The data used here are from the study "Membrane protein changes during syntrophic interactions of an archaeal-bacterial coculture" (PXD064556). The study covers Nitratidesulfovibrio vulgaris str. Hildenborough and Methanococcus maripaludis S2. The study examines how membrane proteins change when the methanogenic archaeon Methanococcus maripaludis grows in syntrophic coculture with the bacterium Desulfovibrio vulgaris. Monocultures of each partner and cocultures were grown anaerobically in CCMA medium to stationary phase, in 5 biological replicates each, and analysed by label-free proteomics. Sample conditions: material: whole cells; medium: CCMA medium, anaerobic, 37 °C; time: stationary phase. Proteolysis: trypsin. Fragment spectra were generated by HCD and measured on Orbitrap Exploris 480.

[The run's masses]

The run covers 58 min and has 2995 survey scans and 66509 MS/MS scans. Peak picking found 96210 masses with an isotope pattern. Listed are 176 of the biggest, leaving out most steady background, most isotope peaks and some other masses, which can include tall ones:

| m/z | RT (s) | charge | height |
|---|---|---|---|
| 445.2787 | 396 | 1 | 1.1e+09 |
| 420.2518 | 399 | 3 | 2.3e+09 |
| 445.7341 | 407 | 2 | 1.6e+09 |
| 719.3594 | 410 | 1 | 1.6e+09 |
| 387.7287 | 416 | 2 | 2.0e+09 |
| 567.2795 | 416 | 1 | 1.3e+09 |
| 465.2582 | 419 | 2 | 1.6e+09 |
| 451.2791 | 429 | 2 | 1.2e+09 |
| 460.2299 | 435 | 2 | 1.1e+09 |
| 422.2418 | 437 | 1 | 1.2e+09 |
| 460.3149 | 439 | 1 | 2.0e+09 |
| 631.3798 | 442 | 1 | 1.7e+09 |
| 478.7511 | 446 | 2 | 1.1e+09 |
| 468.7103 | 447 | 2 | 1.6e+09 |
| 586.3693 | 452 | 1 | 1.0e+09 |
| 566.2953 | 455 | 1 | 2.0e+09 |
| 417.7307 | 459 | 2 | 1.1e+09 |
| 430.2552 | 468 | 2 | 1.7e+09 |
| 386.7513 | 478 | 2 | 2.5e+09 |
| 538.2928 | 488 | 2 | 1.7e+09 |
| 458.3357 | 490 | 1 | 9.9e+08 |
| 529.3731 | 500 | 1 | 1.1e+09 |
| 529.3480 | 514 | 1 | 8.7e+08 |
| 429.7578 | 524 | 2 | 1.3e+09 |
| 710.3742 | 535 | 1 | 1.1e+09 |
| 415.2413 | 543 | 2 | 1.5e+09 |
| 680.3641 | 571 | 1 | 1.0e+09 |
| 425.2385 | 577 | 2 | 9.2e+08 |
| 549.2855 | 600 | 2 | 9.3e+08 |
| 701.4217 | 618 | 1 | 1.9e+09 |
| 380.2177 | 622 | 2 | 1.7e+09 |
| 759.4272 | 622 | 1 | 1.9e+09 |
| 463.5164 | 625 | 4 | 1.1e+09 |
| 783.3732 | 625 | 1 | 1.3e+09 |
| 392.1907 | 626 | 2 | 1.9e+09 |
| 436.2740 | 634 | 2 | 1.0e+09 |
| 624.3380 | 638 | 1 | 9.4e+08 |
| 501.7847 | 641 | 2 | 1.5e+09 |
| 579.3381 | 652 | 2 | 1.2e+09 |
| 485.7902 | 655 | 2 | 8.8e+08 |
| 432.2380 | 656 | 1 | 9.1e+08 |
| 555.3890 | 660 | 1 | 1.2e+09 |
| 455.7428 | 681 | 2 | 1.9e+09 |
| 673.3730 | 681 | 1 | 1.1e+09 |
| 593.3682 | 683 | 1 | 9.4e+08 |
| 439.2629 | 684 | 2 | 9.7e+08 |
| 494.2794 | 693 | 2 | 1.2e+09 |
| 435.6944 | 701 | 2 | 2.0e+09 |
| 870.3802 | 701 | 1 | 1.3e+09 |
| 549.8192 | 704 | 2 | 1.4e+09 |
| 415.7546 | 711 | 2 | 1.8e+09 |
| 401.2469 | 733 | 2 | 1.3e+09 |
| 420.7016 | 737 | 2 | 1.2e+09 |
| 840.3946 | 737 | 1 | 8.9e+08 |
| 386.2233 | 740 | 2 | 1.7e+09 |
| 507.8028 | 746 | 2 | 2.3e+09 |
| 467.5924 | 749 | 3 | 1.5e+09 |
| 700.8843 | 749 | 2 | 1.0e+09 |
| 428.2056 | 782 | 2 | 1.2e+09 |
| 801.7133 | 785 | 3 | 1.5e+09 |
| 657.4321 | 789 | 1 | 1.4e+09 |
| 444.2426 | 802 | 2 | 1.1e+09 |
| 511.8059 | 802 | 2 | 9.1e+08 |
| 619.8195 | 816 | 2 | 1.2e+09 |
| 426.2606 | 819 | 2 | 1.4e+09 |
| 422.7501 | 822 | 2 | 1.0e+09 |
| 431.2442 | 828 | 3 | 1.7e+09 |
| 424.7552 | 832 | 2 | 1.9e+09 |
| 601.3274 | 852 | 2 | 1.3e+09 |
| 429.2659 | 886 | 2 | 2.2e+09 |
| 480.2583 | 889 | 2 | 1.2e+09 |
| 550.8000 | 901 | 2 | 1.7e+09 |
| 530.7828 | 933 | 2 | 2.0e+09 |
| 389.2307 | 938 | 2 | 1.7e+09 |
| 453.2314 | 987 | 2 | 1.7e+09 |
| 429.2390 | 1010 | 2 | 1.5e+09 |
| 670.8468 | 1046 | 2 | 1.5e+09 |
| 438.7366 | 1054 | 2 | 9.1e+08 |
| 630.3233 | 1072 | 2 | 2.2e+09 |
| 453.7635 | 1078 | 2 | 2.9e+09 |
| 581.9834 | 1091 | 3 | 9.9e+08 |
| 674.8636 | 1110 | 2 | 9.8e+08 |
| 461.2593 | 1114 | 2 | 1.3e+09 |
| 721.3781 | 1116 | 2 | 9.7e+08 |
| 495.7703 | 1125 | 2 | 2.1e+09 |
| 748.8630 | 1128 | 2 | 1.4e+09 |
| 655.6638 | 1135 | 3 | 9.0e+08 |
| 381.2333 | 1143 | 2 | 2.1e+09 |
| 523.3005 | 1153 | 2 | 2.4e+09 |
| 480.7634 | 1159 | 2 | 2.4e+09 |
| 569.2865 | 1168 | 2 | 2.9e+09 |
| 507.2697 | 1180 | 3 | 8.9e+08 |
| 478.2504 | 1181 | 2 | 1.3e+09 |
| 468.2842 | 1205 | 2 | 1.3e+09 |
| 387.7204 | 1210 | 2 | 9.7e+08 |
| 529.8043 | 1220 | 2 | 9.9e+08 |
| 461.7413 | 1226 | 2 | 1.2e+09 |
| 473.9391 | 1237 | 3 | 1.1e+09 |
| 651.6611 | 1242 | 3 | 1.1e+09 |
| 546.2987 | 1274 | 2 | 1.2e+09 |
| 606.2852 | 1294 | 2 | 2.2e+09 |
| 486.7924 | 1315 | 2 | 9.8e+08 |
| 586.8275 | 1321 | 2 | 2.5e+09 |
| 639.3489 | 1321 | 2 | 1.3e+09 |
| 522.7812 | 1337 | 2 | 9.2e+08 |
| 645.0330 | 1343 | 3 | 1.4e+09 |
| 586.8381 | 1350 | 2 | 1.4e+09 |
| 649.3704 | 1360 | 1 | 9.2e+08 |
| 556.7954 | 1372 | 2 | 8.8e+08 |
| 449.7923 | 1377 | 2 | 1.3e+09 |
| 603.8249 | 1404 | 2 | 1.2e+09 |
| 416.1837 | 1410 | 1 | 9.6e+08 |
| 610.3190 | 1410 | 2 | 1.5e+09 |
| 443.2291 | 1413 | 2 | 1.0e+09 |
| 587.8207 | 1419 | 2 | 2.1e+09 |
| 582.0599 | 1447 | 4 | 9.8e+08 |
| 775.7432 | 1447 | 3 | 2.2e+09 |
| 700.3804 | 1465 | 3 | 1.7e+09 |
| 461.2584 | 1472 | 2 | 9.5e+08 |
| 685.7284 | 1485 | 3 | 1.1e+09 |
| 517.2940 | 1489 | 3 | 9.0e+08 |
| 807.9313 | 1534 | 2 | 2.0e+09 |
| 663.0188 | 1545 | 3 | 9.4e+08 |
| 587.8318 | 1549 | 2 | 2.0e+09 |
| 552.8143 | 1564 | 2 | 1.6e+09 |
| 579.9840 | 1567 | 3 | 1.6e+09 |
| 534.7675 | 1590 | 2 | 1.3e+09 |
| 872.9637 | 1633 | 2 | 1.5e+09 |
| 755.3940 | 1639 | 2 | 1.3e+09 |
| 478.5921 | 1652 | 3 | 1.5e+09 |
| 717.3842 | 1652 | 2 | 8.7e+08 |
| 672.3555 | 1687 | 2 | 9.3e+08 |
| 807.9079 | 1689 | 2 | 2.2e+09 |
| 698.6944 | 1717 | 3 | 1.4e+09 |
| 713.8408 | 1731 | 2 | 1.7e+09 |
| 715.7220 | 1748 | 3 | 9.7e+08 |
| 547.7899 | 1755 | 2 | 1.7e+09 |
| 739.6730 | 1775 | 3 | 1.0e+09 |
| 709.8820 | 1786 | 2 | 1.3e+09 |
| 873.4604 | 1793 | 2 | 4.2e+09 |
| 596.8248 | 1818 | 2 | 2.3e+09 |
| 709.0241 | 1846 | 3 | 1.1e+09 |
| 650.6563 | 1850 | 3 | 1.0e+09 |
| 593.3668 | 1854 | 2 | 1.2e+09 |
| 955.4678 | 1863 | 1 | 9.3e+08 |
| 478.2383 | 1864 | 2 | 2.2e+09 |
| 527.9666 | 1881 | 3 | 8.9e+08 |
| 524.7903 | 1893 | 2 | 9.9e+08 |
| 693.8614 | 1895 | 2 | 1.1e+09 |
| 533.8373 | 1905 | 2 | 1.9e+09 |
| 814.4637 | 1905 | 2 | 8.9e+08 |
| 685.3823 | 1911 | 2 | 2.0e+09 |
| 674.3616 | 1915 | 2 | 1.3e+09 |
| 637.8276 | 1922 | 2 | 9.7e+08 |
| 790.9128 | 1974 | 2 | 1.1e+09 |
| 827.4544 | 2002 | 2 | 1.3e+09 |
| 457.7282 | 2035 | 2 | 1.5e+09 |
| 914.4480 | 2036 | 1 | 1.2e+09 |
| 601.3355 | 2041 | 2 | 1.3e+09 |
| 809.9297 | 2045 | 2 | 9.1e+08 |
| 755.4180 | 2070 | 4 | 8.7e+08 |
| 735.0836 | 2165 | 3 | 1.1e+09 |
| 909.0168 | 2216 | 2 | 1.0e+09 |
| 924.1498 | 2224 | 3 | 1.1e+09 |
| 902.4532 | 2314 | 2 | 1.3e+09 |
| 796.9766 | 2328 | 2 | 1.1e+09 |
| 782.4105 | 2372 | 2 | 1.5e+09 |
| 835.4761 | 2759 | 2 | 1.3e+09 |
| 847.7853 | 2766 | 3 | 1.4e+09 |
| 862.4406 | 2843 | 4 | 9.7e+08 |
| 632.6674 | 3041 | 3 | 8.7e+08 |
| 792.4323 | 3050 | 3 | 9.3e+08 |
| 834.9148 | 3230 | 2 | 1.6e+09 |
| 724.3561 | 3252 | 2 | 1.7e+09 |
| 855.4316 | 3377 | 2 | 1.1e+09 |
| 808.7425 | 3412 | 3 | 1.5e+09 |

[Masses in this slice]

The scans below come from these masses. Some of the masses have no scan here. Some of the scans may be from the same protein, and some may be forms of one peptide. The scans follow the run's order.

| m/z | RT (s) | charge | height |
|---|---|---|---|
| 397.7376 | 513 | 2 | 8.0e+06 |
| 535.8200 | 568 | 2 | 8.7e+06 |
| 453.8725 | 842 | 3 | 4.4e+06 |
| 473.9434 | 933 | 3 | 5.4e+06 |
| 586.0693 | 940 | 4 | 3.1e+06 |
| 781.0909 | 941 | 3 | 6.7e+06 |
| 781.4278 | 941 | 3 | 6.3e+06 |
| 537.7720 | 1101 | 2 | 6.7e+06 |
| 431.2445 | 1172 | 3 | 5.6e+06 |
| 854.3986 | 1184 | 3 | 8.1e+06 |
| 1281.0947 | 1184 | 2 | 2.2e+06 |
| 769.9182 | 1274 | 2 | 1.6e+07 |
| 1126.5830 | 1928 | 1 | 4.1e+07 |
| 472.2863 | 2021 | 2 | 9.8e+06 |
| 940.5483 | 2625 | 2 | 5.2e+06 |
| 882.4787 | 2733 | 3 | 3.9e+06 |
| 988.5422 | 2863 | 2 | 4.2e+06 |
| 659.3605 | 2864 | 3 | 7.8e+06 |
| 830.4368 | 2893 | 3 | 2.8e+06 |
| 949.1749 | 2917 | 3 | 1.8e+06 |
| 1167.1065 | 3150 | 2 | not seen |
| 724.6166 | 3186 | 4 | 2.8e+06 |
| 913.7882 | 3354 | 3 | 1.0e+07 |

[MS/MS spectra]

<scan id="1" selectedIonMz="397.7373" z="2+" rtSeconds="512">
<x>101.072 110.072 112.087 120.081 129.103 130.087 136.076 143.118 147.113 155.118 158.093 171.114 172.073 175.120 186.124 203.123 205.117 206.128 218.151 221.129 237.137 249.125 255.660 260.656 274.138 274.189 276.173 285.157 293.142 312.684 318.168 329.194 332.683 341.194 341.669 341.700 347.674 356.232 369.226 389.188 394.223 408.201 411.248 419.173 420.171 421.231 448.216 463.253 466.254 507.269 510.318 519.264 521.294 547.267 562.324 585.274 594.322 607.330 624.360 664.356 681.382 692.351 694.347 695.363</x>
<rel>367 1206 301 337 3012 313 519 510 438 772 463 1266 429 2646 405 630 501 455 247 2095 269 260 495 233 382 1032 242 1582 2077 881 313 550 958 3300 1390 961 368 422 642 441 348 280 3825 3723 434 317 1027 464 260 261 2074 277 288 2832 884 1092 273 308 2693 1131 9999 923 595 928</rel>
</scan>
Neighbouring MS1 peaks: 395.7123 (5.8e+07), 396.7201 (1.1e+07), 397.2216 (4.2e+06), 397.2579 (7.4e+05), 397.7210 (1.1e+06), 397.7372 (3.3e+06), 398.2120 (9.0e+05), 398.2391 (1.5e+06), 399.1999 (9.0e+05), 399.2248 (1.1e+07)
Peak annotations: {"175.120": "y1", "274.189": "y2", "411.248": "y3", "510.318": "y4", "255.660": "y4(2+)", "624.360": "y5", "312.684": "y5(2+)", "681.382": "y6", "341.194": "y6(2+)", "171.114": "b2", "285.157": "b3", "158.093": "y1-17", "394.223": "y3-17", "607.330": "y5-17", "664.356": "y6-17", "332.683": "y6-17(2+)", "143.118": "a2", "172.073": "internal-GN", "237.137": "internal-VH", "408.201": "internal-GNVH", "110.072": "imm(H)", "112.087": "imm(R-17)"}
Sequences that fit:
#1 IGNVHVR	99%
Protein: Thioesterase family protein (DVU_2495, Q728V7, Nitratidesulfovibrio vulgaris)

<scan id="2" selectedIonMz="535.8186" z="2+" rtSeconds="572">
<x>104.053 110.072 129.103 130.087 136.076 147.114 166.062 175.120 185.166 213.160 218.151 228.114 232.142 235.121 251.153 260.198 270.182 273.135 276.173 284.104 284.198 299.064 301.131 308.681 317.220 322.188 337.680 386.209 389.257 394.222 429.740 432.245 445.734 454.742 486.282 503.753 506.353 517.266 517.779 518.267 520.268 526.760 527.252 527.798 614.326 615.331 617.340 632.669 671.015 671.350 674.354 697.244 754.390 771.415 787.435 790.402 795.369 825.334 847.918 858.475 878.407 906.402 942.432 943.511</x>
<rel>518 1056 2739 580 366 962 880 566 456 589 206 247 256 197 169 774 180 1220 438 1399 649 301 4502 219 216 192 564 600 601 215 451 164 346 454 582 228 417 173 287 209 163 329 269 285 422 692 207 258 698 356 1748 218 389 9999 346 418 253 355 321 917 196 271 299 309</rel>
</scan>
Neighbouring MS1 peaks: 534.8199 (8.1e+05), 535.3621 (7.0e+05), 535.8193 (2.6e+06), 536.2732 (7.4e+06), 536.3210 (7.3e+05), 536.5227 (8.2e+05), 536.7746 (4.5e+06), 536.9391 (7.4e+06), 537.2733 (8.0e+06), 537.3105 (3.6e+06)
Peak annotations: {"175.120": "y1", "674.354": "y6", "337.680": "y6(2+)", "787.435": "y7", "394.222": "y7(2+)", "858.475": "y8", "429.740": "y8(2+)", "486.282": "y9(2+)", "213.160": "b2", "284.198": "b3", "520.268": "y5-17", "185.166": "a2", "110.072": "imm(H)"}
Sequences that fit:
#1 VLALHPGHAR	75%
#2 none of these	25%
Protein: Thioesterase family protein (DVU_2495, Q728V7, Nitratidesulfovibrio vulgaris), if the peptide is right

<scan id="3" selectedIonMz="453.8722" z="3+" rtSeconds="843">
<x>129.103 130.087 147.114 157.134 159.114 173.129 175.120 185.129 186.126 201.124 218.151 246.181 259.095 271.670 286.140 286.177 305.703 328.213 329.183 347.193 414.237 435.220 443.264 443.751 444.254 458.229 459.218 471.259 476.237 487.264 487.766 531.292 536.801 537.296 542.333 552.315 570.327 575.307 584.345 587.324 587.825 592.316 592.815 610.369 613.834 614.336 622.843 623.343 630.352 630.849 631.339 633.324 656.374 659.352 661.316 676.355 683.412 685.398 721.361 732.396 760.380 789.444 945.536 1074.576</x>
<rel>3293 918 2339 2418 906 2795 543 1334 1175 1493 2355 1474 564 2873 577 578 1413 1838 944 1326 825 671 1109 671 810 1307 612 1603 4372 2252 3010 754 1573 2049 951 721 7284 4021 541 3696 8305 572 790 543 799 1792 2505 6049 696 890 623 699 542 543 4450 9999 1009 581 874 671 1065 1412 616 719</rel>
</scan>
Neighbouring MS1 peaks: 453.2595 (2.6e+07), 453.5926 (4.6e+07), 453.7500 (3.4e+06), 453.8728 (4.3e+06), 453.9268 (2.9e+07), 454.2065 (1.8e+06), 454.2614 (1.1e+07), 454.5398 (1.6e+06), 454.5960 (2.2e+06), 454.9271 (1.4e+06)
Peak annotations: none
Sequences that fit: none found
Some peaks fit a peptide that may have been co-isolated: VGKEGVITVEEAK (3+), giving y1 147.114, y2 218.151, y3 347.193, b4 414.237, b5 471.259, y4 476.237, b6 570.327, y5 575.307, y6 676.355, b7 683.412

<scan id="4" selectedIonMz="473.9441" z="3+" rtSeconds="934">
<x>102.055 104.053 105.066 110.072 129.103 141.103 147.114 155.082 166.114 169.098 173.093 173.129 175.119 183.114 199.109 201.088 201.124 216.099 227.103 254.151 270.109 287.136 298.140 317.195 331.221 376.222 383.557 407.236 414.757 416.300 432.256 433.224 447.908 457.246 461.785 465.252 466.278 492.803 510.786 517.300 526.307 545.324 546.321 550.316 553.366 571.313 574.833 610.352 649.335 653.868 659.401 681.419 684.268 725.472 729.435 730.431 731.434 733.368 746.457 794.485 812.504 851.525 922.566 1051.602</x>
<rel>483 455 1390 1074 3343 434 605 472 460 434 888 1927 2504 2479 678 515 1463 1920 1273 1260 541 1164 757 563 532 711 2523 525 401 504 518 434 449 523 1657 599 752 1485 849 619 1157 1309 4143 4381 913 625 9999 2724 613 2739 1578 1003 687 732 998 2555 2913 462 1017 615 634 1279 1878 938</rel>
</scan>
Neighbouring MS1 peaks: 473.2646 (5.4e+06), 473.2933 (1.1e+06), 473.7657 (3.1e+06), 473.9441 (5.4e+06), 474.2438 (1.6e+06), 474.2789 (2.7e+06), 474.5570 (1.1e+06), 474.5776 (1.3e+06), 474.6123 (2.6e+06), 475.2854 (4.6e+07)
Peak annotations: {"147.114": "y1", "416.300": "y3", "681.419": "y5", "851.525": "y7", "922.566": "y8", "461.785": "y8(2+)", "1051.602": "y9", "526.307": "y9(2+)", "574.833": "y10(2+)", "383.557": "y10(3+)", "610.352": "y11(2+)", "407.236": "y11(3+)", "653.868": "y12(2+)", "201.124": "b2", "129.103": "y1-18", "517.300": "y9-18(2+)", "183.114": "b2-18", "254.151": "b3-18", "173.129": "a2", "141.103": "internal-AP-28", "169.098": "internal-AP", "173.093": "internal-EA-28", "199.109": "internal-PE-28", "201.088": "internal-EA", "227.103": "internal-PE", "298.140": "internal-APE", "102.055": "imm(E)", "110.072": "imm(H)"}
Sequences that fit:
#1 LSAPEAGLQHLRK	99%
Protein: Replication-associated recombination protein A (DVU_1686, Q72BF0, Nitratidesulfovibrio vulgaris)

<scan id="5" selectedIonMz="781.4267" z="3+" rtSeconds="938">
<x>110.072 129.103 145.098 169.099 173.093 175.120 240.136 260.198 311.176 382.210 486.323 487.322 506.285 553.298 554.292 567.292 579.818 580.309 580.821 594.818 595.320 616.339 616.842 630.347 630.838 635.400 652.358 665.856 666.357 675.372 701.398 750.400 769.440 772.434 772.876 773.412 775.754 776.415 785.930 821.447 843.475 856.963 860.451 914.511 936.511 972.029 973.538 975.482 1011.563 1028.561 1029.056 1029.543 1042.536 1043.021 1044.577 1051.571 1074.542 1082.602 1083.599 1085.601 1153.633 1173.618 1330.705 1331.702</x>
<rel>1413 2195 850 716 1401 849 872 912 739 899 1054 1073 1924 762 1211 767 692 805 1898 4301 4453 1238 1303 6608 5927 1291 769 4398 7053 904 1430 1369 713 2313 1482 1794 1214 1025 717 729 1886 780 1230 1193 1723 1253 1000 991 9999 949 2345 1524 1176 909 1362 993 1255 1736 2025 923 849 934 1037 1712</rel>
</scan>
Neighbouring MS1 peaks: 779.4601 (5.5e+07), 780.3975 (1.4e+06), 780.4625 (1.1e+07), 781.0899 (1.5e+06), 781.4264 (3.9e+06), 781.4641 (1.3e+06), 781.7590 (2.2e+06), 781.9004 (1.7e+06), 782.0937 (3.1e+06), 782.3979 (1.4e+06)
Peak annotations: {"175.120": "y1", "701.398": "y7", "772.434": "y8", "843.475": "y9", "914.511": "y10", "1011.563": "y11", "506.285": "y11(2+)", "1082.602": "y12", "1153.633": "y13", "173.093": "b2", "769.440": "b8", "1051.571": "b12", "594.818": "b13(2+)", "1330.705": "b15", "665.856": "b15(2+)", "382.210": "b4-18", "595.320": "b7-18", "776.415": "b18-18(2+)", "145.098": "a2", "169.099": "internal-PA", "240.136": "internal-AAP", "311.176": "internal-AAPA", "110.072": "imm(H)", "666.357": "b15(2+) M+1", "1083.599": "y12 M+1", "1331.702": "b15 M+1"}
Sequences that fit:
#1 TALNAAARPAGGHAAPAAAAPSLTGR at M+1	90%
Protein: Radical SAM domain protein (DVU_3054, Q726Q2, Nitratidesulfovibrio vulgaris)
Likely interfering peptide: RVVIDKENTTIVDGAGKGDDIK (3+), giving y2 260.198, y6 675.372, y9 860.451, y10 975.482, y11 1074.542

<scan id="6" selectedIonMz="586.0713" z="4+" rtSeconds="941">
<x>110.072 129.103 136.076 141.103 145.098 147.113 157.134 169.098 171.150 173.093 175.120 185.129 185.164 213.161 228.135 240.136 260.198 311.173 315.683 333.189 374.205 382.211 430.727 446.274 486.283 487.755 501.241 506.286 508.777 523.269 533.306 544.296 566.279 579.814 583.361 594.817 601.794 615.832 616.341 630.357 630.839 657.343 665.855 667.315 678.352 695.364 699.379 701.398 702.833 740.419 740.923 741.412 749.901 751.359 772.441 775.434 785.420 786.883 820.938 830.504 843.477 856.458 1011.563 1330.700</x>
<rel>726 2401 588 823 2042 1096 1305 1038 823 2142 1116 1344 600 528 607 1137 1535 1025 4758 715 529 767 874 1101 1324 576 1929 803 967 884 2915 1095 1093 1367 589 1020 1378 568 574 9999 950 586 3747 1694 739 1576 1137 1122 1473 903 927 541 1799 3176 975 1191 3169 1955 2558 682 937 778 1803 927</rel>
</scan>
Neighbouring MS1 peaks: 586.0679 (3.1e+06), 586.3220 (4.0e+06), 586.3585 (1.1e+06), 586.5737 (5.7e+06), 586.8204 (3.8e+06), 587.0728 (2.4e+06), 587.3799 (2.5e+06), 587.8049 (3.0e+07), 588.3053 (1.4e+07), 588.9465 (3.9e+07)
Peak annotations: {"175.120": "y1", "333.189": "y3", "446.274": "y4", "533.306": "y5", "630.357": "y6", "315.683": "y6(2+)", "701.398": "y7", "772.441": "y8", "843.477": "y9", "1011.563": "y11", "506.286": "y11(2+)", "173.093": "b2", "594.817": "b13(2+)", "1330.700": "b15", "665.855": "b15(2+)", "749.901": "b17(2+)", "785.420": "b18(2+)", "820.938": "b19(2+)", "856.458": "b20(2+)", "382.211": "b4-18", "657.343": "b15-17(2+)", "145.098": "a2", "141.103": "internal-PA-28", "157.134": "internal-AL-28", "169.098": "internal-PA", "185.129": "internal-AL", "228.135": "internal-LN", "240.136": "internal-AAP", "311.173": "internal-AAPA", "110.072": "imm(H)"}
Sequences that fit:
#1 TALNAAARPAGGHAAPAAAAPSLTGR	90%
Protein: Radical SAM domain protein (DVU_3054, Q726Q2, Nitratidesulfovibrio vulgaris)

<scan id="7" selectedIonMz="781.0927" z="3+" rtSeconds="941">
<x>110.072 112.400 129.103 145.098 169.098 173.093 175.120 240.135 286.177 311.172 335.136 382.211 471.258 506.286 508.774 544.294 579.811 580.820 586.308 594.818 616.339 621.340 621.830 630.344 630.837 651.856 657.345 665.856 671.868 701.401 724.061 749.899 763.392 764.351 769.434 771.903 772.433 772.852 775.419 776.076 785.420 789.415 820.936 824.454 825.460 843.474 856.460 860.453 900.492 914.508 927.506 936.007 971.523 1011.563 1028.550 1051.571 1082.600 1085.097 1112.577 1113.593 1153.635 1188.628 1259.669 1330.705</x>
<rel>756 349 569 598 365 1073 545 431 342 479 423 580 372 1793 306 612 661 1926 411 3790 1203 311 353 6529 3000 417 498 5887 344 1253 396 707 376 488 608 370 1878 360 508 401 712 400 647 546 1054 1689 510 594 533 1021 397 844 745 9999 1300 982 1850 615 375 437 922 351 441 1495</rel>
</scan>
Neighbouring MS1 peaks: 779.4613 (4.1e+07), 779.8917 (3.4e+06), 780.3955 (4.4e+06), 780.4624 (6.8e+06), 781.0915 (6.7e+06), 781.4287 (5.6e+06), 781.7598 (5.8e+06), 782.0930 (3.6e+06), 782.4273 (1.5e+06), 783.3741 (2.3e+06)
The same neutral mass as scan 6, in a different charge state and at about the same time. Recurring here: that scan's b19(2+), b20(2+), y1, y7, y8, y9, y11 and y11(2+).
Peak annotations: {"175.120": "y1", "701.401": "y7", "772.433": "y8", "843.474": "y9", "914.508": "y10", "1011.563": "y11", "506.286": "y11(2+)", "1082.600": "y12", "1153.635": "y13", "900.492": "y20(2+)", "936.007": "y21(2+)", "971.523": "y22(2+)", "1028.550": "y23(2+)", "1085.097": "y24(2+)", "173.093": "b2", "286.177": "b3", "471.258": "b5", "769.434": "b8", "1051.571": "b12", "1188.628": "b13", "594.818": "b13(2+)", "1259.669": "b14", "1330.705": "b15", "665.856": "b15(2+)", "749.899": "b17(2+)", "785.420": "b18(2+)", "820.936": "b19(2+)", "856.460": "b20(2+)", "825.460": "y9-18", "382.211": "b4-18", "586.308": "b13-17(2+)", "621.830": "b14-17(2+)", "657.345": "b15-17(2+)", "145.098": "a2", "775.419": "parent-17(3+)", "169.098": "internal-PA", "240.135": "internal-AAP", "311.172": "internal-AAPA", "110.072": "imm(H)"}
Sequences that fit:
#1 TALNAAARPAGGHAAPAAAAPSLTGR	99%
Protein: Radical SAM domain protein (DVU_3054, Q726Q2, Nitratidesulfovibrio vulgaris)

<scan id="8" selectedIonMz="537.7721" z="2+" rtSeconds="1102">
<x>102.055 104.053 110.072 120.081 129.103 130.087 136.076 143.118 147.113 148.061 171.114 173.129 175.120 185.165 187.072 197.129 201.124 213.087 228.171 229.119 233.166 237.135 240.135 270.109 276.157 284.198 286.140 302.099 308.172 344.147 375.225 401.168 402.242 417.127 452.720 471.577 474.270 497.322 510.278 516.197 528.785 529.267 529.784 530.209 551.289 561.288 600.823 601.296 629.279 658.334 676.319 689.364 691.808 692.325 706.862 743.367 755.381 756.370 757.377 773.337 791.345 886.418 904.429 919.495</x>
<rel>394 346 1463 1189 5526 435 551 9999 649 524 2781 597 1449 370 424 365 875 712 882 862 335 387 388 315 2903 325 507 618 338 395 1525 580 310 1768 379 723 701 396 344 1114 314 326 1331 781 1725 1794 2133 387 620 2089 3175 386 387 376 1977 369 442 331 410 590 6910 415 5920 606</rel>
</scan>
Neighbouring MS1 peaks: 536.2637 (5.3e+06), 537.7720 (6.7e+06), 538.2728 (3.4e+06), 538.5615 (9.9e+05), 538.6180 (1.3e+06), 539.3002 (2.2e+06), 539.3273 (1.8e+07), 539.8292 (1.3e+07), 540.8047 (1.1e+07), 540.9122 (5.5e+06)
Peak annotations: {"148.061": "y1", "276.157": "y2", "375.225": "y3", "561.288": "y5", "676.319": "y6", "791.345": "y7", "904.429": "y8", "452.720": "y8(2+)", "171.114": "b2", "284.198": "b3", "773.337": "y7-18", "886.418": "y8-18", "143.118": "a2", "187.072": "internal-GE", "201.124": "internal-ID-28", "228.171": "internal-VK", "229.119": "internal-ID", "286.140": "internal-GEV", "302.099": "internal-DGE", "344.147": "internal-IDD", "401.168": "internal-IDDG", "417.127": "internal-DDGE", "102.055": "imm(E)"}
Sequences that fit:
#1 GIIDDGEVKE	99%
Protein: S-adenosylmethionine decarboxylase proenzyme (speH, Q6LWX1, Methanococcus maripaludis)

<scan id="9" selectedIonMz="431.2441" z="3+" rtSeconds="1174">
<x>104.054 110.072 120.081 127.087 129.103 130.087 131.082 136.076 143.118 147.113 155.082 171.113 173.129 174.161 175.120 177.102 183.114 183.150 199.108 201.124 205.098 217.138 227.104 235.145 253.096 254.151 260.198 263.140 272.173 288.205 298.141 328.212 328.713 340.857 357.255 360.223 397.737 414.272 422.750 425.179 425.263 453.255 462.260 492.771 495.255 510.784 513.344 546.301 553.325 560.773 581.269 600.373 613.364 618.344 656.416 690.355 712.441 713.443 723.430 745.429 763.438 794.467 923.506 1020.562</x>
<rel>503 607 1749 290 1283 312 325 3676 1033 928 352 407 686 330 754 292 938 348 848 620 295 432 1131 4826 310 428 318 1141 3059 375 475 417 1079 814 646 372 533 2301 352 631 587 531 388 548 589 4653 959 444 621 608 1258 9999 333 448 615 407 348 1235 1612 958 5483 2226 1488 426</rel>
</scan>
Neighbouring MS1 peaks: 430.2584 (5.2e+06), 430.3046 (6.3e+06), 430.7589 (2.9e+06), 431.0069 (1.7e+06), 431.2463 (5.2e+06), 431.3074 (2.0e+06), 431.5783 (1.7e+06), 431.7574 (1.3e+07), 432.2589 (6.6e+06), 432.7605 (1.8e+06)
Relative to scan 4, the neutral mass is about 128.10 Da lighter. Recurring here: that scan's b2. Shifted by that mass, divided by the ion's charge: scan 4's y3 to 288.205 (y2 here), y5 to 553.325 (y4 here), y7 to 723.430 (y6 here), y8 to 794.467 (y7 here), y8(2+) to 397.737 (y7(2+) here).
Peak annotations: {"175.120": "y1", "288.205": "y2", "425.263": "y3", "553.325": "y4", "723.430": "y6", "794.467": "y7", "397.737": "y7(2+)", "923.506": "y8", "462.260": "y8(2+)", "1020.562": "y9", "510.784": "y9(2+)", "340.857": "y9(3+)", "546.301": "y10(2+)", "201.124": "b2", "453.255": "y8-18(2+)", "183.114": "b2-18", "254.151": "b3-18", "173.129": "a2", "298.141": "internal-APE", "110.072": "imm(H)"}
Sequences that fit:
#1 LSAPEAGLQHLR	99%
Protein: Replication-associated recombination protein A (DVU_1686, Q72BF0, Nitratidesulfovibrio vulgaris)
Likely interfering peptide: VYSVGPLK (2+), giving y1 147.113, y2 260.198, b2 263.140, y4 414.272, y5 513.344, y6 600.373, y7 763.438

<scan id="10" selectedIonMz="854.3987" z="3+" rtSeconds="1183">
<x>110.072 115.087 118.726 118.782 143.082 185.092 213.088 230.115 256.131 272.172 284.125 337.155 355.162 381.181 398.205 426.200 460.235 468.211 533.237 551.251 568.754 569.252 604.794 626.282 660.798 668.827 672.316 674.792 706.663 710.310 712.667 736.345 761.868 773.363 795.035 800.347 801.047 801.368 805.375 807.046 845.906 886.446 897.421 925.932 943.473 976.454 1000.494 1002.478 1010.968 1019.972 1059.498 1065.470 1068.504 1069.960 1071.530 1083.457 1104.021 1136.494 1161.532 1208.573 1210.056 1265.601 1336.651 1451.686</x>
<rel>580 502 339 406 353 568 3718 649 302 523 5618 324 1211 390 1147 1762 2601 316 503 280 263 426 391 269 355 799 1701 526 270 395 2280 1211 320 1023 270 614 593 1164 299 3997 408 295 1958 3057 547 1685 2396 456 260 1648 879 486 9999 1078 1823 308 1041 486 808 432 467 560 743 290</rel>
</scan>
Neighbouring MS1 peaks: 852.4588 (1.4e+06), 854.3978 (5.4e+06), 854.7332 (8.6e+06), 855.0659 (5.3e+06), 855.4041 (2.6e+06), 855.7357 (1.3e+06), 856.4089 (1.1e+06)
Peak annotations: {"272.172": "y2", "460.235": "y4", "672.316": "y6", "773.363": "y7", "886.446": "y8", "943.473": "y9", "1000.494": "y10", "1071.530": "y11", "604.794": "y12(2+)", "1265.601": "y13", "1336.651": "y14", "668.827": "y14(2+)", "1451.686": "y15", "761.868": "y16(2+)", "805.375": "y17(2+)", "897.421": "y19(2+)", "925.932": "y20(2+)", "976.454": "y21(2+)", "1019.972": "y22(2+)", "1068.504": "y23(2+)", "1104.021": "y24(2+)", "1161.532": "y25(2+)", "1210.056": "y26(2+)", "807.046": "y26(3+)", "143.082": "b2", "355.162": "b4", "426.200": "b5", "1010.968": "y22-18(2+)", "1059.498": "y23-18(2+)", "337.155": "b4-18", "1136.494": "b26-18(2+)", "115.087": "a2", "398.205": "a5", "185.092": "internal-PS", "213.088": "internal-PD", "256.131": "internal-APS", "284.125": "internal-APD", "381.181": "internal-PDAP", "468.211": "internal-PDAPS", "110.072": "imm(H)"}
Sequences that fit:
#1 AAPDAPSTGPSSADAGHAGGLTPDGMPR	99%
Protein: Radical SAM domain protein (DVU_3054, Q726Q2, Nitratidesulfovibrio vulgaris)

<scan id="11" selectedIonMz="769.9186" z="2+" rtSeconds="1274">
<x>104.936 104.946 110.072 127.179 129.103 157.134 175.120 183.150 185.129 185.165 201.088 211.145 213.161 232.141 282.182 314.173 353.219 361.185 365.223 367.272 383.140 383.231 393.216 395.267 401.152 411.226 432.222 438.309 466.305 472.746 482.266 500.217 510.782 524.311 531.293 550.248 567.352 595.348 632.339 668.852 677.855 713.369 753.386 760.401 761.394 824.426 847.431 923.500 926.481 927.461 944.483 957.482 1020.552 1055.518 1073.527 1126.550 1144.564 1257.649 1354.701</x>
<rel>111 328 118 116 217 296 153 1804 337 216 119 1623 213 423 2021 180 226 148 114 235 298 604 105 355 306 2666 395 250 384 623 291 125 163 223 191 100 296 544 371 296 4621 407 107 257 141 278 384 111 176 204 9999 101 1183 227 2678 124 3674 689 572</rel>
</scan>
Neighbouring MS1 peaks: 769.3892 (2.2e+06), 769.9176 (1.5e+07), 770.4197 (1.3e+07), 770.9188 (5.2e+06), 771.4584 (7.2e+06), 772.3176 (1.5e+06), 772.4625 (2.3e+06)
Peak annotations: {"175.120": "y1", "232.141": "y2", "361.185": "y3", "432.222": "y4", "531.293": "y5", "632.339": "y6", "760.401": "y7", "847.431": "y8", "944.483": "y9", "472.746": "y9(2+)", "1073.527": "y10", "1144.564": "y11", "1257.649": "y12", "1354.701": "y13", "677.855": "y13(2+)", "713.369": "y14(2+)", "185.129": "b2", "282.182": "b3", "395.267": "b4", "466.305": "b5", "595.348": "b6", "926.481": "y9-18", "927.461": "y9-17", "1055.518": "y10-18", "1126.550": "y11-18", "668.852": "y13-18(2+)", "157.134": "a2", "367.272": "a4", "438.309": "a5", "567.352": "a6", "183.150": "internal-PL-28", "201.088": "internal-AE", "211.145": "internal-PL", "314.173": "internal-LAE", "353.219": "internal-APLA", "411.226": "internal-PLAE"}
Sequences that fit:
#1 LAPLAEPSQTVAEGR	99%
Protein: Thioesterase family protein (DVU_2495, Q728V7, Nitratidesulfovibrio vulgaris)

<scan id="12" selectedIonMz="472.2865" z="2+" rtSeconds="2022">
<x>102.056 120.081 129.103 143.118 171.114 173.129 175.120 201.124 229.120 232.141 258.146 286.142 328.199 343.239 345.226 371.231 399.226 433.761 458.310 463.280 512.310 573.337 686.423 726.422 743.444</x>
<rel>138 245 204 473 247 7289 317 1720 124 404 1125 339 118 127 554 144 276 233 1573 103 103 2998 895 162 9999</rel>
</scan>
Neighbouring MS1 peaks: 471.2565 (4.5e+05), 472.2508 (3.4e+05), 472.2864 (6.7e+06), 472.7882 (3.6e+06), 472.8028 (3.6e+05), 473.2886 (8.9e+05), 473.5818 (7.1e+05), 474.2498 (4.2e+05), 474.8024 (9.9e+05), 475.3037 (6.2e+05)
Peak annotations: {"175.120": "y1", "232.141": "y2", "345.226": "y3", "458.310": "y4", "573.337": "y5", "686.423": "y6", "743.444": "y7", "201.124": "b2", "258.146": "b3", "371.231": "b4", "328.199": "y3-17", "726.422": "y7-17", "173.129": "a2", "463.280": "parent-18(2+)", "143.118": "internal-LG-28", "171.114": "internal-LG", "229.120": "internal-LD", "286.142": "internal-GLD", "399.226": "internal-LGLD"}
Sequences that fit:
#1 SLGLDLLGR	99%
Protein: Radical SAM domain protein (DVU_3054, Q726Q2, Nitratidesulfovibrio vulgaris)

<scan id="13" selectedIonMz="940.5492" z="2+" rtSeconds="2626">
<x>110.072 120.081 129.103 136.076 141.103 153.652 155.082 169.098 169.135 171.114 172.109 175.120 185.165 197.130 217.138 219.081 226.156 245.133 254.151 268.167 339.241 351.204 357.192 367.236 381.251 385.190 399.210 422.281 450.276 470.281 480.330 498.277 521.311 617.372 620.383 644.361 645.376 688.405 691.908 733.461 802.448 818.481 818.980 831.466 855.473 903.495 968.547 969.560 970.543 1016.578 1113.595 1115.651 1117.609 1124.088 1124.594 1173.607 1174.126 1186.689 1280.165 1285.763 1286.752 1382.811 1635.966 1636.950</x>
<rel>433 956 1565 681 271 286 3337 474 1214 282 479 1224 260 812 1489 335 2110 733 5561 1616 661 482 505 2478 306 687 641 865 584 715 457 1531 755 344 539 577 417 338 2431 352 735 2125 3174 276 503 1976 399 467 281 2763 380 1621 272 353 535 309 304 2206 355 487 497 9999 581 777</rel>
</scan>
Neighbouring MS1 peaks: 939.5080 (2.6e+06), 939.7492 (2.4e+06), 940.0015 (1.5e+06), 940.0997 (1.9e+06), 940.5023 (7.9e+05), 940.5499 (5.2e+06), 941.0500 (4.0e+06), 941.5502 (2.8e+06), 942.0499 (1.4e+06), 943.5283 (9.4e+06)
Peak annotations: {"175.120": "y1", "617.372": "y5", "688.405": "y6", "802.448": "y7", "903.495": "y8", "1016.578": "y9", "1115.651": "y10", "1186.689": "y11", "1285.763": "y12", "1382.811": "y13", "691.908": "y13(2+)", "1635.966": "y16", "818.481": "y16(2+)", "245.133": "b2", "399.210": "b4", "498.277": "b5", "217.138": "a2", "470.281": "a5", "155.082": "internal-PG", "169.135": "internal-VP-28", "171.114": "internal-VA", "197.130": "internal-VP", "254.151": "internal-PGV", "268.167": "internal-PVA", "351.204": "internal-PGVP", "367.236": "internal-VPVA", "385.190": "internal-MPGV", "450.276": "internal-PGVPV", "521.311": "internal-PGVPVA", "818.980": "y16(2+) M+1"}
Sequences that fit:
#1 IMPGVPVAVLTNATLLDR	90%
Protein: Radical SAM domain protein (DVU_3054, Q726Q2, Nitratidesulfovibrio vulgaris)

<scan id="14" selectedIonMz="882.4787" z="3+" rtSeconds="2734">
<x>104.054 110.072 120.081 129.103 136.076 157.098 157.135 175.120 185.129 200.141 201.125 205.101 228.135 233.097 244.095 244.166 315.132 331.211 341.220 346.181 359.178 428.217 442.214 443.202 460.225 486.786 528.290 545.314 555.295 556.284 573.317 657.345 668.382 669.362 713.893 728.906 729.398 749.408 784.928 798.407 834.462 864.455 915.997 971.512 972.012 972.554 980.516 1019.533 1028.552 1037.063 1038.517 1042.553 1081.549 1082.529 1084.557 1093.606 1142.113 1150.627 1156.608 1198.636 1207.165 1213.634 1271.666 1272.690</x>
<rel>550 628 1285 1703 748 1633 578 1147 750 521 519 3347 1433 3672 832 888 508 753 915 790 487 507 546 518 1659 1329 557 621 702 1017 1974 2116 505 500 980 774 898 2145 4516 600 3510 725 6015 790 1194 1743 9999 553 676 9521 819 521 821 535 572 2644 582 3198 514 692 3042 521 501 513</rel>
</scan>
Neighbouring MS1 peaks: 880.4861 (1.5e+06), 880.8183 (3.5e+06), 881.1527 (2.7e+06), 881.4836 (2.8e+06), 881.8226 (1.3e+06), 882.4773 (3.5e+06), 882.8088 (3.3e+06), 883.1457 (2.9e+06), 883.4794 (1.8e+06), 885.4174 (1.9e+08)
Peak annotations: {"175.120": "y1", "331.211": "y3", "972.554": "y8", "486.786": "y8(2+)", "657.345": "y11(2+)", "713.893": "y12(2+)", "749.408": "y13(2+)", "784.928": "y14(2+)", "834.462": "y15(2+)", "915.997": "y16(2+)", "980.516": "y17(2+)", "1037.063": "y18(2+)", "1093.606": "y19(2+)", "1150.627": "y20(2+)", "1207.165": "y21(2+)", "1272.690": "y22(2+)", "233.097": "b2", "346.181": "b3", "460.225": "b4", "573.317": "b5", "1198.636": "y10-18", "971.512": "y17-18(2+)", "972.012": "y17-17(2+)", "1028.552": "y18-17(2+)", "1142.113": "y20-17(2+)", "442.214": "b4-18", "443.202": "b4-17", "555.295": "b5-18", "556.284": "b5-17", "668.382": "b6-18", "669.362": "b6-17", "798.407": "b7-17", "205.101": "a2", "545.314": "a5", "129.103": "internal-GV-28", "157.098": "internal-GV", "157.135": "internal-AL-28", "185.129": "internal-AL", "200.141": "internal-LN-28", "228.135": "internal-LN", "341.220": "internal-LNL", "359.178": "internal-MLN", "104.054": "imm(M)", "136.076": "imm(Y)"}
Sequences that fit:
#1 TMLNLLEYVAALPEDKRDIEGVR	99%
Protein: Replication-associated recombination protein A (DVU_1686, Q72BF0, Nitratidesulfovibrio vulgaris)

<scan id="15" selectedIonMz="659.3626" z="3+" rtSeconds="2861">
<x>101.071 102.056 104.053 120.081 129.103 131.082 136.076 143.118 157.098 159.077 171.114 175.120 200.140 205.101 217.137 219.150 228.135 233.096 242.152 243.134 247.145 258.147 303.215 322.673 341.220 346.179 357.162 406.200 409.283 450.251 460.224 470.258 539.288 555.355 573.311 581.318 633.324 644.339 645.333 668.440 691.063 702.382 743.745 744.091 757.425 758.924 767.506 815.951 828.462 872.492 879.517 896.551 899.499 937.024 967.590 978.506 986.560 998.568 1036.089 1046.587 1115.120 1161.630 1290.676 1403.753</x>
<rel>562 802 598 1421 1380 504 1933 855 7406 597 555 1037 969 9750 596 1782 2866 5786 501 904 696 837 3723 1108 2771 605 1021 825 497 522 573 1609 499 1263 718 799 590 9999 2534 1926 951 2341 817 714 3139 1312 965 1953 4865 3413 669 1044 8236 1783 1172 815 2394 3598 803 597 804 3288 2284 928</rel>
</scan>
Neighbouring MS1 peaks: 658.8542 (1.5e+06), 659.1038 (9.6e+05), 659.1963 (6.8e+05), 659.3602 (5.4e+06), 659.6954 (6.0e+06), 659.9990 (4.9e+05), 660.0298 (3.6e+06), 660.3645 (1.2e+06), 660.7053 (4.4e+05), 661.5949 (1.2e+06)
Against scan 14, this peptide measures about 669.35 Da lighter. Shared peaks include that scan's b2, b3, b4, b5 and y1. Moved by the same mass, divided by the ion's charge: that scan's y11(2+) to 322.673 (y5(2+) here), y14(2+) to 450.251 (y8(2+) here), y16(2+) to 581.318 (y10(2+) here), y18(2+) to 702.382 (y12(2+) here), y19(2+) to 758.924 (y13(2+) here).
Peak annotations: {"175.120": "y1", "303.215": "y2", "644.339": "y5", "322.673": "y5(2+)", "757.425": "y6", "828.462": "y7", "899.499": "y8", "450.251": "y8(2+)", "998.568": "y9", "1161.630": "y10", "581.318": "y10(2+)", "1290.676": "y11", "1403.753": "y12", "702.382": "y12(2+)", "758.924": "y13(2+)", "815.951": "y14(2+)", "872.492": "y15(2+)", "233.096": "b2", "346.179": "b3", "460.224": "b4", "573.311": "b5", "978.506": "b8", "205.101": "a2", "143.118": "internal-VA-28", "171.114": "internal-VA", "200.140": "internal-LN-28", "228.135": "internal-LN", "242.152": "internal-VAA", "243.134": "internal-LE", "341.220": "internal-LNL", "406.200": "internal-LEY", "102.056": "imm(E)", "104.053": "imm(M)", "136.076": "imm(Y)"}
Sequences that fit:
#1 TMLNLLEYVAALPEDKR	99%
Protein: Replication-associated recombination protein A (DVU_1686, Q72BF0, Nitratidesulfovibrio vulgaris)

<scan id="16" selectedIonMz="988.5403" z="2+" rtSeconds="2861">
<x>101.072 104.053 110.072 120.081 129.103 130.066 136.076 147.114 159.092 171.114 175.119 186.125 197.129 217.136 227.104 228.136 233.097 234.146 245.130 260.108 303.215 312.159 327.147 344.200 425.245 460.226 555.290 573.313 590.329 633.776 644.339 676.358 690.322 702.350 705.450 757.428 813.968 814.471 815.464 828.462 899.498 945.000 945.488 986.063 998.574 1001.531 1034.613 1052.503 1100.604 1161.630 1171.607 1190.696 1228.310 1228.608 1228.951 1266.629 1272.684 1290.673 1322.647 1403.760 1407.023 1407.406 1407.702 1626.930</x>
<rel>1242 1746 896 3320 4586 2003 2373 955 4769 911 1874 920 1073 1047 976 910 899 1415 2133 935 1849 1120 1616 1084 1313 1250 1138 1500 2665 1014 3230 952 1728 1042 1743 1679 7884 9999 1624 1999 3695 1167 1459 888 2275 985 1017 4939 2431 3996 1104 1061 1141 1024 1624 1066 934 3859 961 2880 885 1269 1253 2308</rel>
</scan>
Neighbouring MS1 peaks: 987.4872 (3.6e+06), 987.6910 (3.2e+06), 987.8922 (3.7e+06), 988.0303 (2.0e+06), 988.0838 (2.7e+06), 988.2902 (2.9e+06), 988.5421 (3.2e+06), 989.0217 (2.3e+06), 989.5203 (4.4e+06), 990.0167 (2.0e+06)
The same neutral mass as scan 15, at another charge and at about the same time. Shared peaks include that scan's y5, y6, y7, y8, y9, y10, y11 and y12.
Peak annotations: {"175.119": "y1", "303.215": "y2", "644.339": "y5", "757.428": "y6", "828.462": "y7", "899.498": "y8", "998.574": "y9", "1161.630": "y10", "1290.673": "y11", "1403.760": "y12", "233.097": "b2", "460.226": "b4", "573.313": "b5", "555.290": "b5-18", "104.053": "imm(M)", "136.076": "imm(Y)"}
Sequences that fit:
#1 TMLNLLEYVAALPEDKR	99%
Protein: Replication-associated recombination protein A (DVU_1686, Q72BF0, Nitratidesulfovibrio vulgaris)

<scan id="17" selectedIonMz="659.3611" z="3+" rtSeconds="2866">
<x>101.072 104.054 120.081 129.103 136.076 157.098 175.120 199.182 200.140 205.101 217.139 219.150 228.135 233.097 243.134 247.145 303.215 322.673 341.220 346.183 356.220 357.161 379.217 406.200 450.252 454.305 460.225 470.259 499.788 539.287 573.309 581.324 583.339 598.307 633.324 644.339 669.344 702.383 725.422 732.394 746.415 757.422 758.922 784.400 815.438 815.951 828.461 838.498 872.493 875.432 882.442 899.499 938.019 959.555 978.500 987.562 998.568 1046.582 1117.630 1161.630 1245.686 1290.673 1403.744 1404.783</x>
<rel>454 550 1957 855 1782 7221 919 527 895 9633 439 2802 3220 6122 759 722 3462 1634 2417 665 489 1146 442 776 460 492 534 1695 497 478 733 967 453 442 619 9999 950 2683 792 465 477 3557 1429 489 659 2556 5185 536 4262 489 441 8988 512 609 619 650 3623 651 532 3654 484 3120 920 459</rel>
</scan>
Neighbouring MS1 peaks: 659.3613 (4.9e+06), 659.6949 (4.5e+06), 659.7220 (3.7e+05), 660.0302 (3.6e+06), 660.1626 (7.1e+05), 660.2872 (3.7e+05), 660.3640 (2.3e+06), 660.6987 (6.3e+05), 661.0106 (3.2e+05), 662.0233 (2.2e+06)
Same precursor as scan 15 and at about the same time. The peaks in common include that scan's y9, y10, y10(2+), y11, y12(2+), y13(2+), y14(2+) and y15(2+).
Peak annotations: {"175.120": "y1", "303.215": "y2", "644.339": "y5", "322.673": "y5(2+)", "757.422": "y6", "379.217": "y6(2+)", "828.461": "y7", "899.499": "y8", "450.252": "y8(2+)", "998.568": "y9", "499.788": "y9(2+)", "1161.630": "y10", "581.324": "y10(2+)", "1290.673": "y11", "702.383": "y12(2+)", "758.922": "y13(2+)", "815.951": "y14(2+)", "872.493": "y15(2+)", "938.019": "y16(2+)", "233.097": "b2", "346.183": "b3", "460.225": "b4", "573.309": "b5", "815.438": "b7", "978.500": "b8", "205.101": "a2", "200.140": "internal-LN-28", "228.135": "internal-LN", "243.134": "internal-LE", "341.220": "internal-LNL", "356.220": "internal-LLE", "406.200": "internal-LEY", "454.305": "internal-LNLL", "104.054": "imm(M)", "136.076": "imm(Y)"}
Sequences that fit:
#1 TMLNLLEYVAALPEDKR	99%
Protein: Replication-associated recombination protein A (DVU_1686, Q72BF0, Nitratidesulfovibrio vulgaris)

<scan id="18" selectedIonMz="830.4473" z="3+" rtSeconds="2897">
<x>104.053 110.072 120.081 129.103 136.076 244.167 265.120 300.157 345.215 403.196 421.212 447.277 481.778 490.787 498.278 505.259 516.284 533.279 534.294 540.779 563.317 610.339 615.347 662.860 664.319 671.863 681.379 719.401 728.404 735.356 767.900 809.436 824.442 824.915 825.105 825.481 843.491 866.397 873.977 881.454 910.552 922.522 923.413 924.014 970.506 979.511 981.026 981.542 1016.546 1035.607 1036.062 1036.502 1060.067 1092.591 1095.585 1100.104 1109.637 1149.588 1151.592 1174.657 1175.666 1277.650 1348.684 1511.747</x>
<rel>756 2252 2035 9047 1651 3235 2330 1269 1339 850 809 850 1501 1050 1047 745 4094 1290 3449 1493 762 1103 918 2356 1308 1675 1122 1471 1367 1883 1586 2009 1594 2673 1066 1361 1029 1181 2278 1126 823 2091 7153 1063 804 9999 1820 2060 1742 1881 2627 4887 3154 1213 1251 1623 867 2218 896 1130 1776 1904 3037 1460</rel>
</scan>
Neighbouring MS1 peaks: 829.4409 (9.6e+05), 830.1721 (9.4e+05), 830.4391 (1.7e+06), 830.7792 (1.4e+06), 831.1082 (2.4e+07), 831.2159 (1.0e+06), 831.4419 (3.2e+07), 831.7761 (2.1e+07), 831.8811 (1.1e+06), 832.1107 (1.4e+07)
Peak annotations: {"767.900": "y13(2+)", "824.442": "y14(2+)", "873.977": "y15(2+)", "981.026": "y17(2+)", "1016.546": "y18(2+)", "1060.067": "y19(2+)", "1095.585": "y20(2+)", "300.157": "b3", "1149.588": "b22-17(2+)", "120.081": "imm(F)"}
Sequences that fit:
#1 ADLASADVVLPSLDSLVESEFRR	90%
Protein: Radical SAM domain protein (DVU_3054, Q726Q2, Nitratidesulfovibrio vulgaris)
Likely interfering peptide: EYKLPVIHYAQLLGMAMGMTPK (3+), giving y2 244.167, y3 345.215, b3 421.212, y5 533.279, b4 534.294, y6 664.319, y7 735.356, y8 866.397, y10 1036.502, y12 1277.650, y13 1348.684, y14 1511.747

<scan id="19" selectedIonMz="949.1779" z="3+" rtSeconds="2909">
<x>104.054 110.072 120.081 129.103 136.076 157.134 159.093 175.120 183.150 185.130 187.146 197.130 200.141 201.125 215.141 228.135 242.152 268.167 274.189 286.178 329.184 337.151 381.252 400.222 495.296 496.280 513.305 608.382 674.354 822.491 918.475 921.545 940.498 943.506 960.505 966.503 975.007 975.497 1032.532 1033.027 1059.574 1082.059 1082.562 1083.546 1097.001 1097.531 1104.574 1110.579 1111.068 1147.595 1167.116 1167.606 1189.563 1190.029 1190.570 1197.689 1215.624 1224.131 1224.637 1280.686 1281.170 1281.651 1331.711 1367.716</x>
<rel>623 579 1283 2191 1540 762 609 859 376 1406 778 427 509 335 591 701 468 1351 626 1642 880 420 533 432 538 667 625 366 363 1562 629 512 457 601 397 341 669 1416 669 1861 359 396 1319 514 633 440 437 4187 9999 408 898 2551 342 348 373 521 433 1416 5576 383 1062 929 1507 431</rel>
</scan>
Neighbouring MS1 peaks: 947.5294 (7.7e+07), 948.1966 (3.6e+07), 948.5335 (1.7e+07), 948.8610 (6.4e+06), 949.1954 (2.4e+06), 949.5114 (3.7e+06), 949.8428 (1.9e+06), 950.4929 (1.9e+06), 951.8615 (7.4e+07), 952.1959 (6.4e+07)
Peak annotations: {"175.120": "y1", "274.189": "y2", "674.354": "y6", "918.475": "y8", "975.007": "y17(2+)", "1032.532": "y18(2+)", "1082.059": "y19(2+)", "1110.579": "y20(2+)", "1167.116": "y21(2+)", "1224.131": "y22(2+)", "1280.686": "y23(2+)", "185.130": "b2", "286.178": "b3", "513.305": "b5", "1367.716": "y13-18", "966.503": "y17-17(2+)", "1215.624": "y22-17(2+)", "268.167": "b3-18", "381.252": "b4-18", "495.296": "b5-18", "496.280": "b5-17", "608.382": "b6-18", "157.134": "a2", "943.506": "parent-17(3+)", "329.184": "internal-TIN", "400.222": "internal-ATIN", "104.054": "imm(M)", "120.081": "imm(F)", "136.076": "imm(Y)"}
Sequences that fit:
#1 IATINIGVDYFRPAPLADLMAEAEVR	90%
Protein: Thioesterase family protein (DVU_2495, Q728V7, Nitratidesulfovibrio vulgaris)

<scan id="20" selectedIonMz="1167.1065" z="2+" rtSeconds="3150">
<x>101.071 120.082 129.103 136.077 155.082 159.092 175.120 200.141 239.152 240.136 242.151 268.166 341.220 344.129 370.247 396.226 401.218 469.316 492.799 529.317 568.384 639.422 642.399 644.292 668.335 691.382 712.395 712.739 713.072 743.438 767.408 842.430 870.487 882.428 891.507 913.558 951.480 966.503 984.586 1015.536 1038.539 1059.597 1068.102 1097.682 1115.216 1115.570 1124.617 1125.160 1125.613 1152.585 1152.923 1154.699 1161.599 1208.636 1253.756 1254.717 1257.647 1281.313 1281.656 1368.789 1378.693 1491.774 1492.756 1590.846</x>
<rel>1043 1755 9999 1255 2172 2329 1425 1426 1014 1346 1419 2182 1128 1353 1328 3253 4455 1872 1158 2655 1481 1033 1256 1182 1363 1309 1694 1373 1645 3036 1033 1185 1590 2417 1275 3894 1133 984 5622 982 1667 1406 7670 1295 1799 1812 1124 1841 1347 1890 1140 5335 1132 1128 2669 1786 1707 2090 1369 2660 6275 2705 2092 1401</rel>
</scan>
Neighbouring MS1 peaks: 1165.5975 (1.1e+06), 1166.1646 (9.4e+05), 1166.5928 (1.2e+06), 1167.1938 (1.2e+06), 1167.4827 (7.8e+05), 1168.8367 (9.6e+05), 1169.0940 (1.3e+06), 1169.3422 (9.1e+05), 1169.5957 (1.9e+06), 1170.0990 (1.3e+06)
Peak annotations: {"175.120": "y1", "966.503": "y8", "1378.693": "y12", "1491.774": "y13", "1590.846": "y14", "644.292": "b7", "842.430": "b9", "120.082": "imm(F)"}
Sequences that fit:
#1 ADLASADVVLPSLDSLVESEFR	90%
Protein: Radical SAM domain protein (DVU_3054, Q726Q2, Nitratidesulfovibrio vulgaris)

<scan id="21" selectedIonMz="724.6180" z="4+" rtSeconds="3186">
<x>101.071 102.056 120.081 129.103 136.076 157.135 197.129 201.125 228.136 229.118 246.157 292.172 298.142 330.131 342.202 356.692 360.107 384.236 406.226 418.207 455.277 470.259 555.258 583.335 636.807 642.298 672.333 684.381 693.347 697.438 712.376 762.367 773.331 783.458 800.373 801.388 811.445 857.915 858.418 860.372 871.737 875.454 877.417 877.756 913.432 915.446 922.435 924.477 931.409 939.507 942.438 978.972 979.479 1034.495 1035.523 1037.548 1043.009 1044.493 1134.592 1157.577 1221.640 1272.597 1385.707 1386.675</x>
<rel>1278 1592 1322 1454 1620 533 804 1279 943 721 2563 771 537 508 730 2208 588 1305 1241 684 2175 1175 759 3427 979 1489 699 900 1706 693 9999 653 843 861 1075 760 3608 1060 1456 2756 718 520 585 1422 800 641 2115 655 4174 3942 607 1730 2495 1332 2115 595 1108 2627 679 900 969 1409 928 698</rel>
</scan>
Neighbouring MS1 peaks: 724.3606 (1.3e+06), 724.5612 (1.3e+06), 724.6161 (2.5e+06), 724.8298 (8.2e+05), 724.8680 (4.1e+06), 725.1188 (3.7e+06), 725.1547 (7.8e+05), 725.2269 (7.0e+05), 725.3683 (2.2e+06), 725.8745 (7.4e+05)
Peak annotations: {"246.157": "y2", "418.207": "y4", "555.258": "y5", "642.298": "y6", "773.331": "y7", "860.372": "y8", "931.409": "y9", "1044.493": "y10", "1157.577": "y11", "1272.597": "y12", "636.807": "y12(2+)", "1385.707": "y13", "693.347": "y13(2+)", "857.915": "y16(2+)", "922.435": "y17(2+)", "978.972": "y18(2+)", "1043.009": "y19(2+)", "384.236": "b4", "455.277": "b5", "228.136": "b5(2+)", "583.335": "b6", "292.172": "b6(2+)", "712.376": "b7", "356.692": "b7(2+)", "811.445": "b8", "406.226": "b8(2+)", "939.507": "b9", "470.259": "b9(2+)", "913.432": "y17-18(2+)", "1034.495": "y19-17(2+)", "684.381": "a7", "201.125": "internal-EV-28", "229.118": "internal-EV", "330.131": "internal-DDV", "342.202": "internal-LDL", "360.107": "internal-EDD", "101.071": "imm(Q)", "102.056": "imm(E)", "858.418": "y16(2+) M+1", "979.479": "y18(2+) M+1"}
Sequences that fit:
#1 RGAVAQEVQIEDDVLDLLASMSHGDAR	99%
Protein: Replication-associated recombination protein A (DVU_1686, Q72BF0, Nitratidesulfovibrio vulgaris)

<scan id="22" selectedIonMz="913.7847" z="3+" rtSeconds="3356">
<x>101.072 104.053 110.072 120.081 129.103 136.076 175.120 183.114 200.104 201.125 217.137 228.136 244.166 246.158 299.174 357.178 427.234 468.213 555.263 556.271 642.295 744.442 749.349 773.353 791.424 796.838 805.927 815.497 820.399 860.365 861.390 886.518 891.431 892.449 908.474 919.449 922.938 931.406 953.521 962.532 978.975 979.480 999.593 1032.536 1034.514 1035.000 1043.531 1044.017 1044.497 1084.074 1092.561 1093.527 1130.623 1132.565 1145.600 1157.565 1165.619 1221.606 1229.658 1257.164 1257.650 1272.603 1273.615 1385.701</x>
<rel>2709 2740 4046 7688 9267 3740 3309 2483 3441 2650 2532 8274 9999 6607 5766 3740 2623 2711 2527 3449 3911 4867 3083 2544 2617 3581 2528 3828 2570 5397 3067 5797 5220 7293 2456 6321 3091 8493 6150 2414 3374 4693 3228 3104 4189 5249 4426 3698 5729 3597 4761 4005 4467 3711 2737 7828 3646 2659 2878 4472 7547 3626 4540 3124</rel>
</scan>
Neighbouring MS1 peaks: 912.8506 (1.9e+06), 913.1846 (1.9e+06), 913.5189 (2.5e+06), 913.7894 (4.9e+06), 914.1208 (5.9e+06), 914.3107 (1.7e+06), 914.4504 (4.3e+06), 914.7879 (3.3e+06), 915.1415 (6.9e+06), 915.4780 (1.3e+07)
Relative to scan 21, the neutral mass is about 156.11 Da lighter. Recurring here: that scan's y6, y8, y9, y10, y11, y12, y13 and y18(2+). Shifted by that mass: that scan's b5 to 299.174 (b4 here), b6 to 427.234 (b5 here), b7 to 556.271 (b6 here).
Peak annotations: {"175.120": "y1", "246.158": "y2", "555.263": "y5", "642.295": "y6", "860.365": "y8", "931.406": "y9", "1044.497": "y10", "1157.565": "y11", "1272.603": "y12", "1385.701": "y13", "978.975": "y18(2+)", "228.136": "b3", "299.174": "b4", "427.234": "b5", "556.271": "b6", "101.072": "a2", "357.178": "internal-QEV", "104.053": "imm(M)", "110.072": "imm(H)", "979.480": "y18(2+) M+1", "1273.615": "y12 M+1"}
Sequences that fit:
#1 GAVAQEVQIEDDVLDLLASMSHGDAR	99%
Protein: Replication-associated recombination protein A (DVU_1686, Q72BF0, Nitratidesulfovibrio vulgaris)

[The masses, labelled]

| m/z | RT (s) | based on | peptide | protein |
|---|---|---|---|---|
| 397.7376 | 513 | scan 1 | IGNVHVR | Thioesterase family protein (Q728V7) |
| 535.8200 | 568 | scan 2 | VLALHPGHAR (uncertain) | Thioesterase family protein (Q728V7), if the peptide is right |
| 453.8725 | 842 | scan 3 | no label | - |
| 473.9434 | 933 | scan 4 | LSAPEAGLQHLRK | Replication-associated recombination protein A (Q72BF0) |
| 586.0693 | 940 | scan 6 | TALNAAARPAGGHAAPAAAAPSLTGR | Radical SAM domain protein (Q726Q2) |
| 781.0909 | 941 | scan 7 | TALNAAARPAGGHAAPAAAAPSLTGR | Radical SAM domain protein (Q726Q2) |
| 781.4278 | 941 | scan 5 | TALNAAARPAGGHAAPAAAAPSLTGR at M+1 | Radical SAM domain protein (Q726Q2) |
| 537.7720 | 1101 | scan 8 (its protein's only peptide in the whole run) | GIIDDGEVKE | speH (rests on one peptide) |
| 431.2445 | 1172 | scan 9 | LSAPEAGLQHLR | Replication-associated recombination protein A (Q72BF0) |
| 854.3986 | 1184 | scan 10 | AAPDAPSTGPSSADAGHAGGLTPDGMPR | Radical SAM domain protein (Q726Q2) |
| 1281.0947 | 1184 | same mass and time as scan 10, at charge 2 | AAPDAPSTGPSSADAGHAGGLTPDGMPR | Radical SAM domain protein (Q726Q2) |
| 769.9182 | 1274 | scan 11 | LAPLAEPSQTVAEGR | Thioesterase family protein (Q728V7) |
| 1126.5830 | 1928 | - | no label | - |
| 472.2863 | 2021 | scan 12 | SLGLDLLGR | Radical SAM domain protein (Q726Q2) |
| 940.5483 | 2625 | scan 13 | IMPGVPVAVLTNATLLDR | Radical SAM domain protein (Q726Q2) |
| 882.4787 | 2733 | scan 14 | TMLNLLEYVAALPEDKRDIEGVR | Replication-associated recombination protein A (Q72BF0) |
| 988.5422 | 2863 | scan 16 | TMLNLLEYVAALPEDKR | Replication-associated recombination protein A (Q72BF0) |
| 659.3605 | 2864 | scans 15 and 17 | TMLNLLEYVAALPEDKR | Replication-associated recombination protein A (Q72BF0) |
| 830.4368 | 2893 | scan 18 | ADLASADVVLPSLDSLVESEFRR | Radical SAM domain protein (Q726Q2) |
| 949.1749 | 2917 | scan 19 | IATINIGVDYFRPAPLADLMAEAEVR | Thioesterase family protein (Q728V7) |
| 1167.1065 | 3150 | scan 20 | ADLASADVVLPSLDSLVESEFR | Radical SAM domain protein (Q726Q2) |
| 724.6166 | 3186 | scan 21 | RGAVAQEVQIEDDVLDLLASMSHGDAR | Replication-associated recombination protein A (Q72BF0) |
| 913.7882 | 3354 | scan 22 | GAVAQEVQIEDDVLDLLASMSHGDAR | Replication-associated recombination protein A (Q72BF0) |

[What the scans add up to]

- Scans 1, 11 and 19: 3 peptides of Thioesterase family protein (DVU_2495, Q728V7, Nitratidesulfovibrio vulgaris). These scans cover residues 116-141 and 147-168 of its 177 residues. Scan 2 may belong here too.
- Scans 4, 9, 14, 15, 16, 17, 21 and 22: 6 peptides of Replication-associated recombination protein A (DVU_1686, Q72BF0, Nitratidesulfovibrio vulgaris). These scans cover residues 69-81 and 155-204 of its 411 residues.
- Scans 5, 6, 7, 10, 12, 13, 18 and 20: 6 peptides of Radical SAM domain protein (DVU_3054, Q726Q2, Nitratidesulfovibrio vulgaris). These scans cover residues 18-26, 99-116, 121-143 and 230-283 of its 364 residues.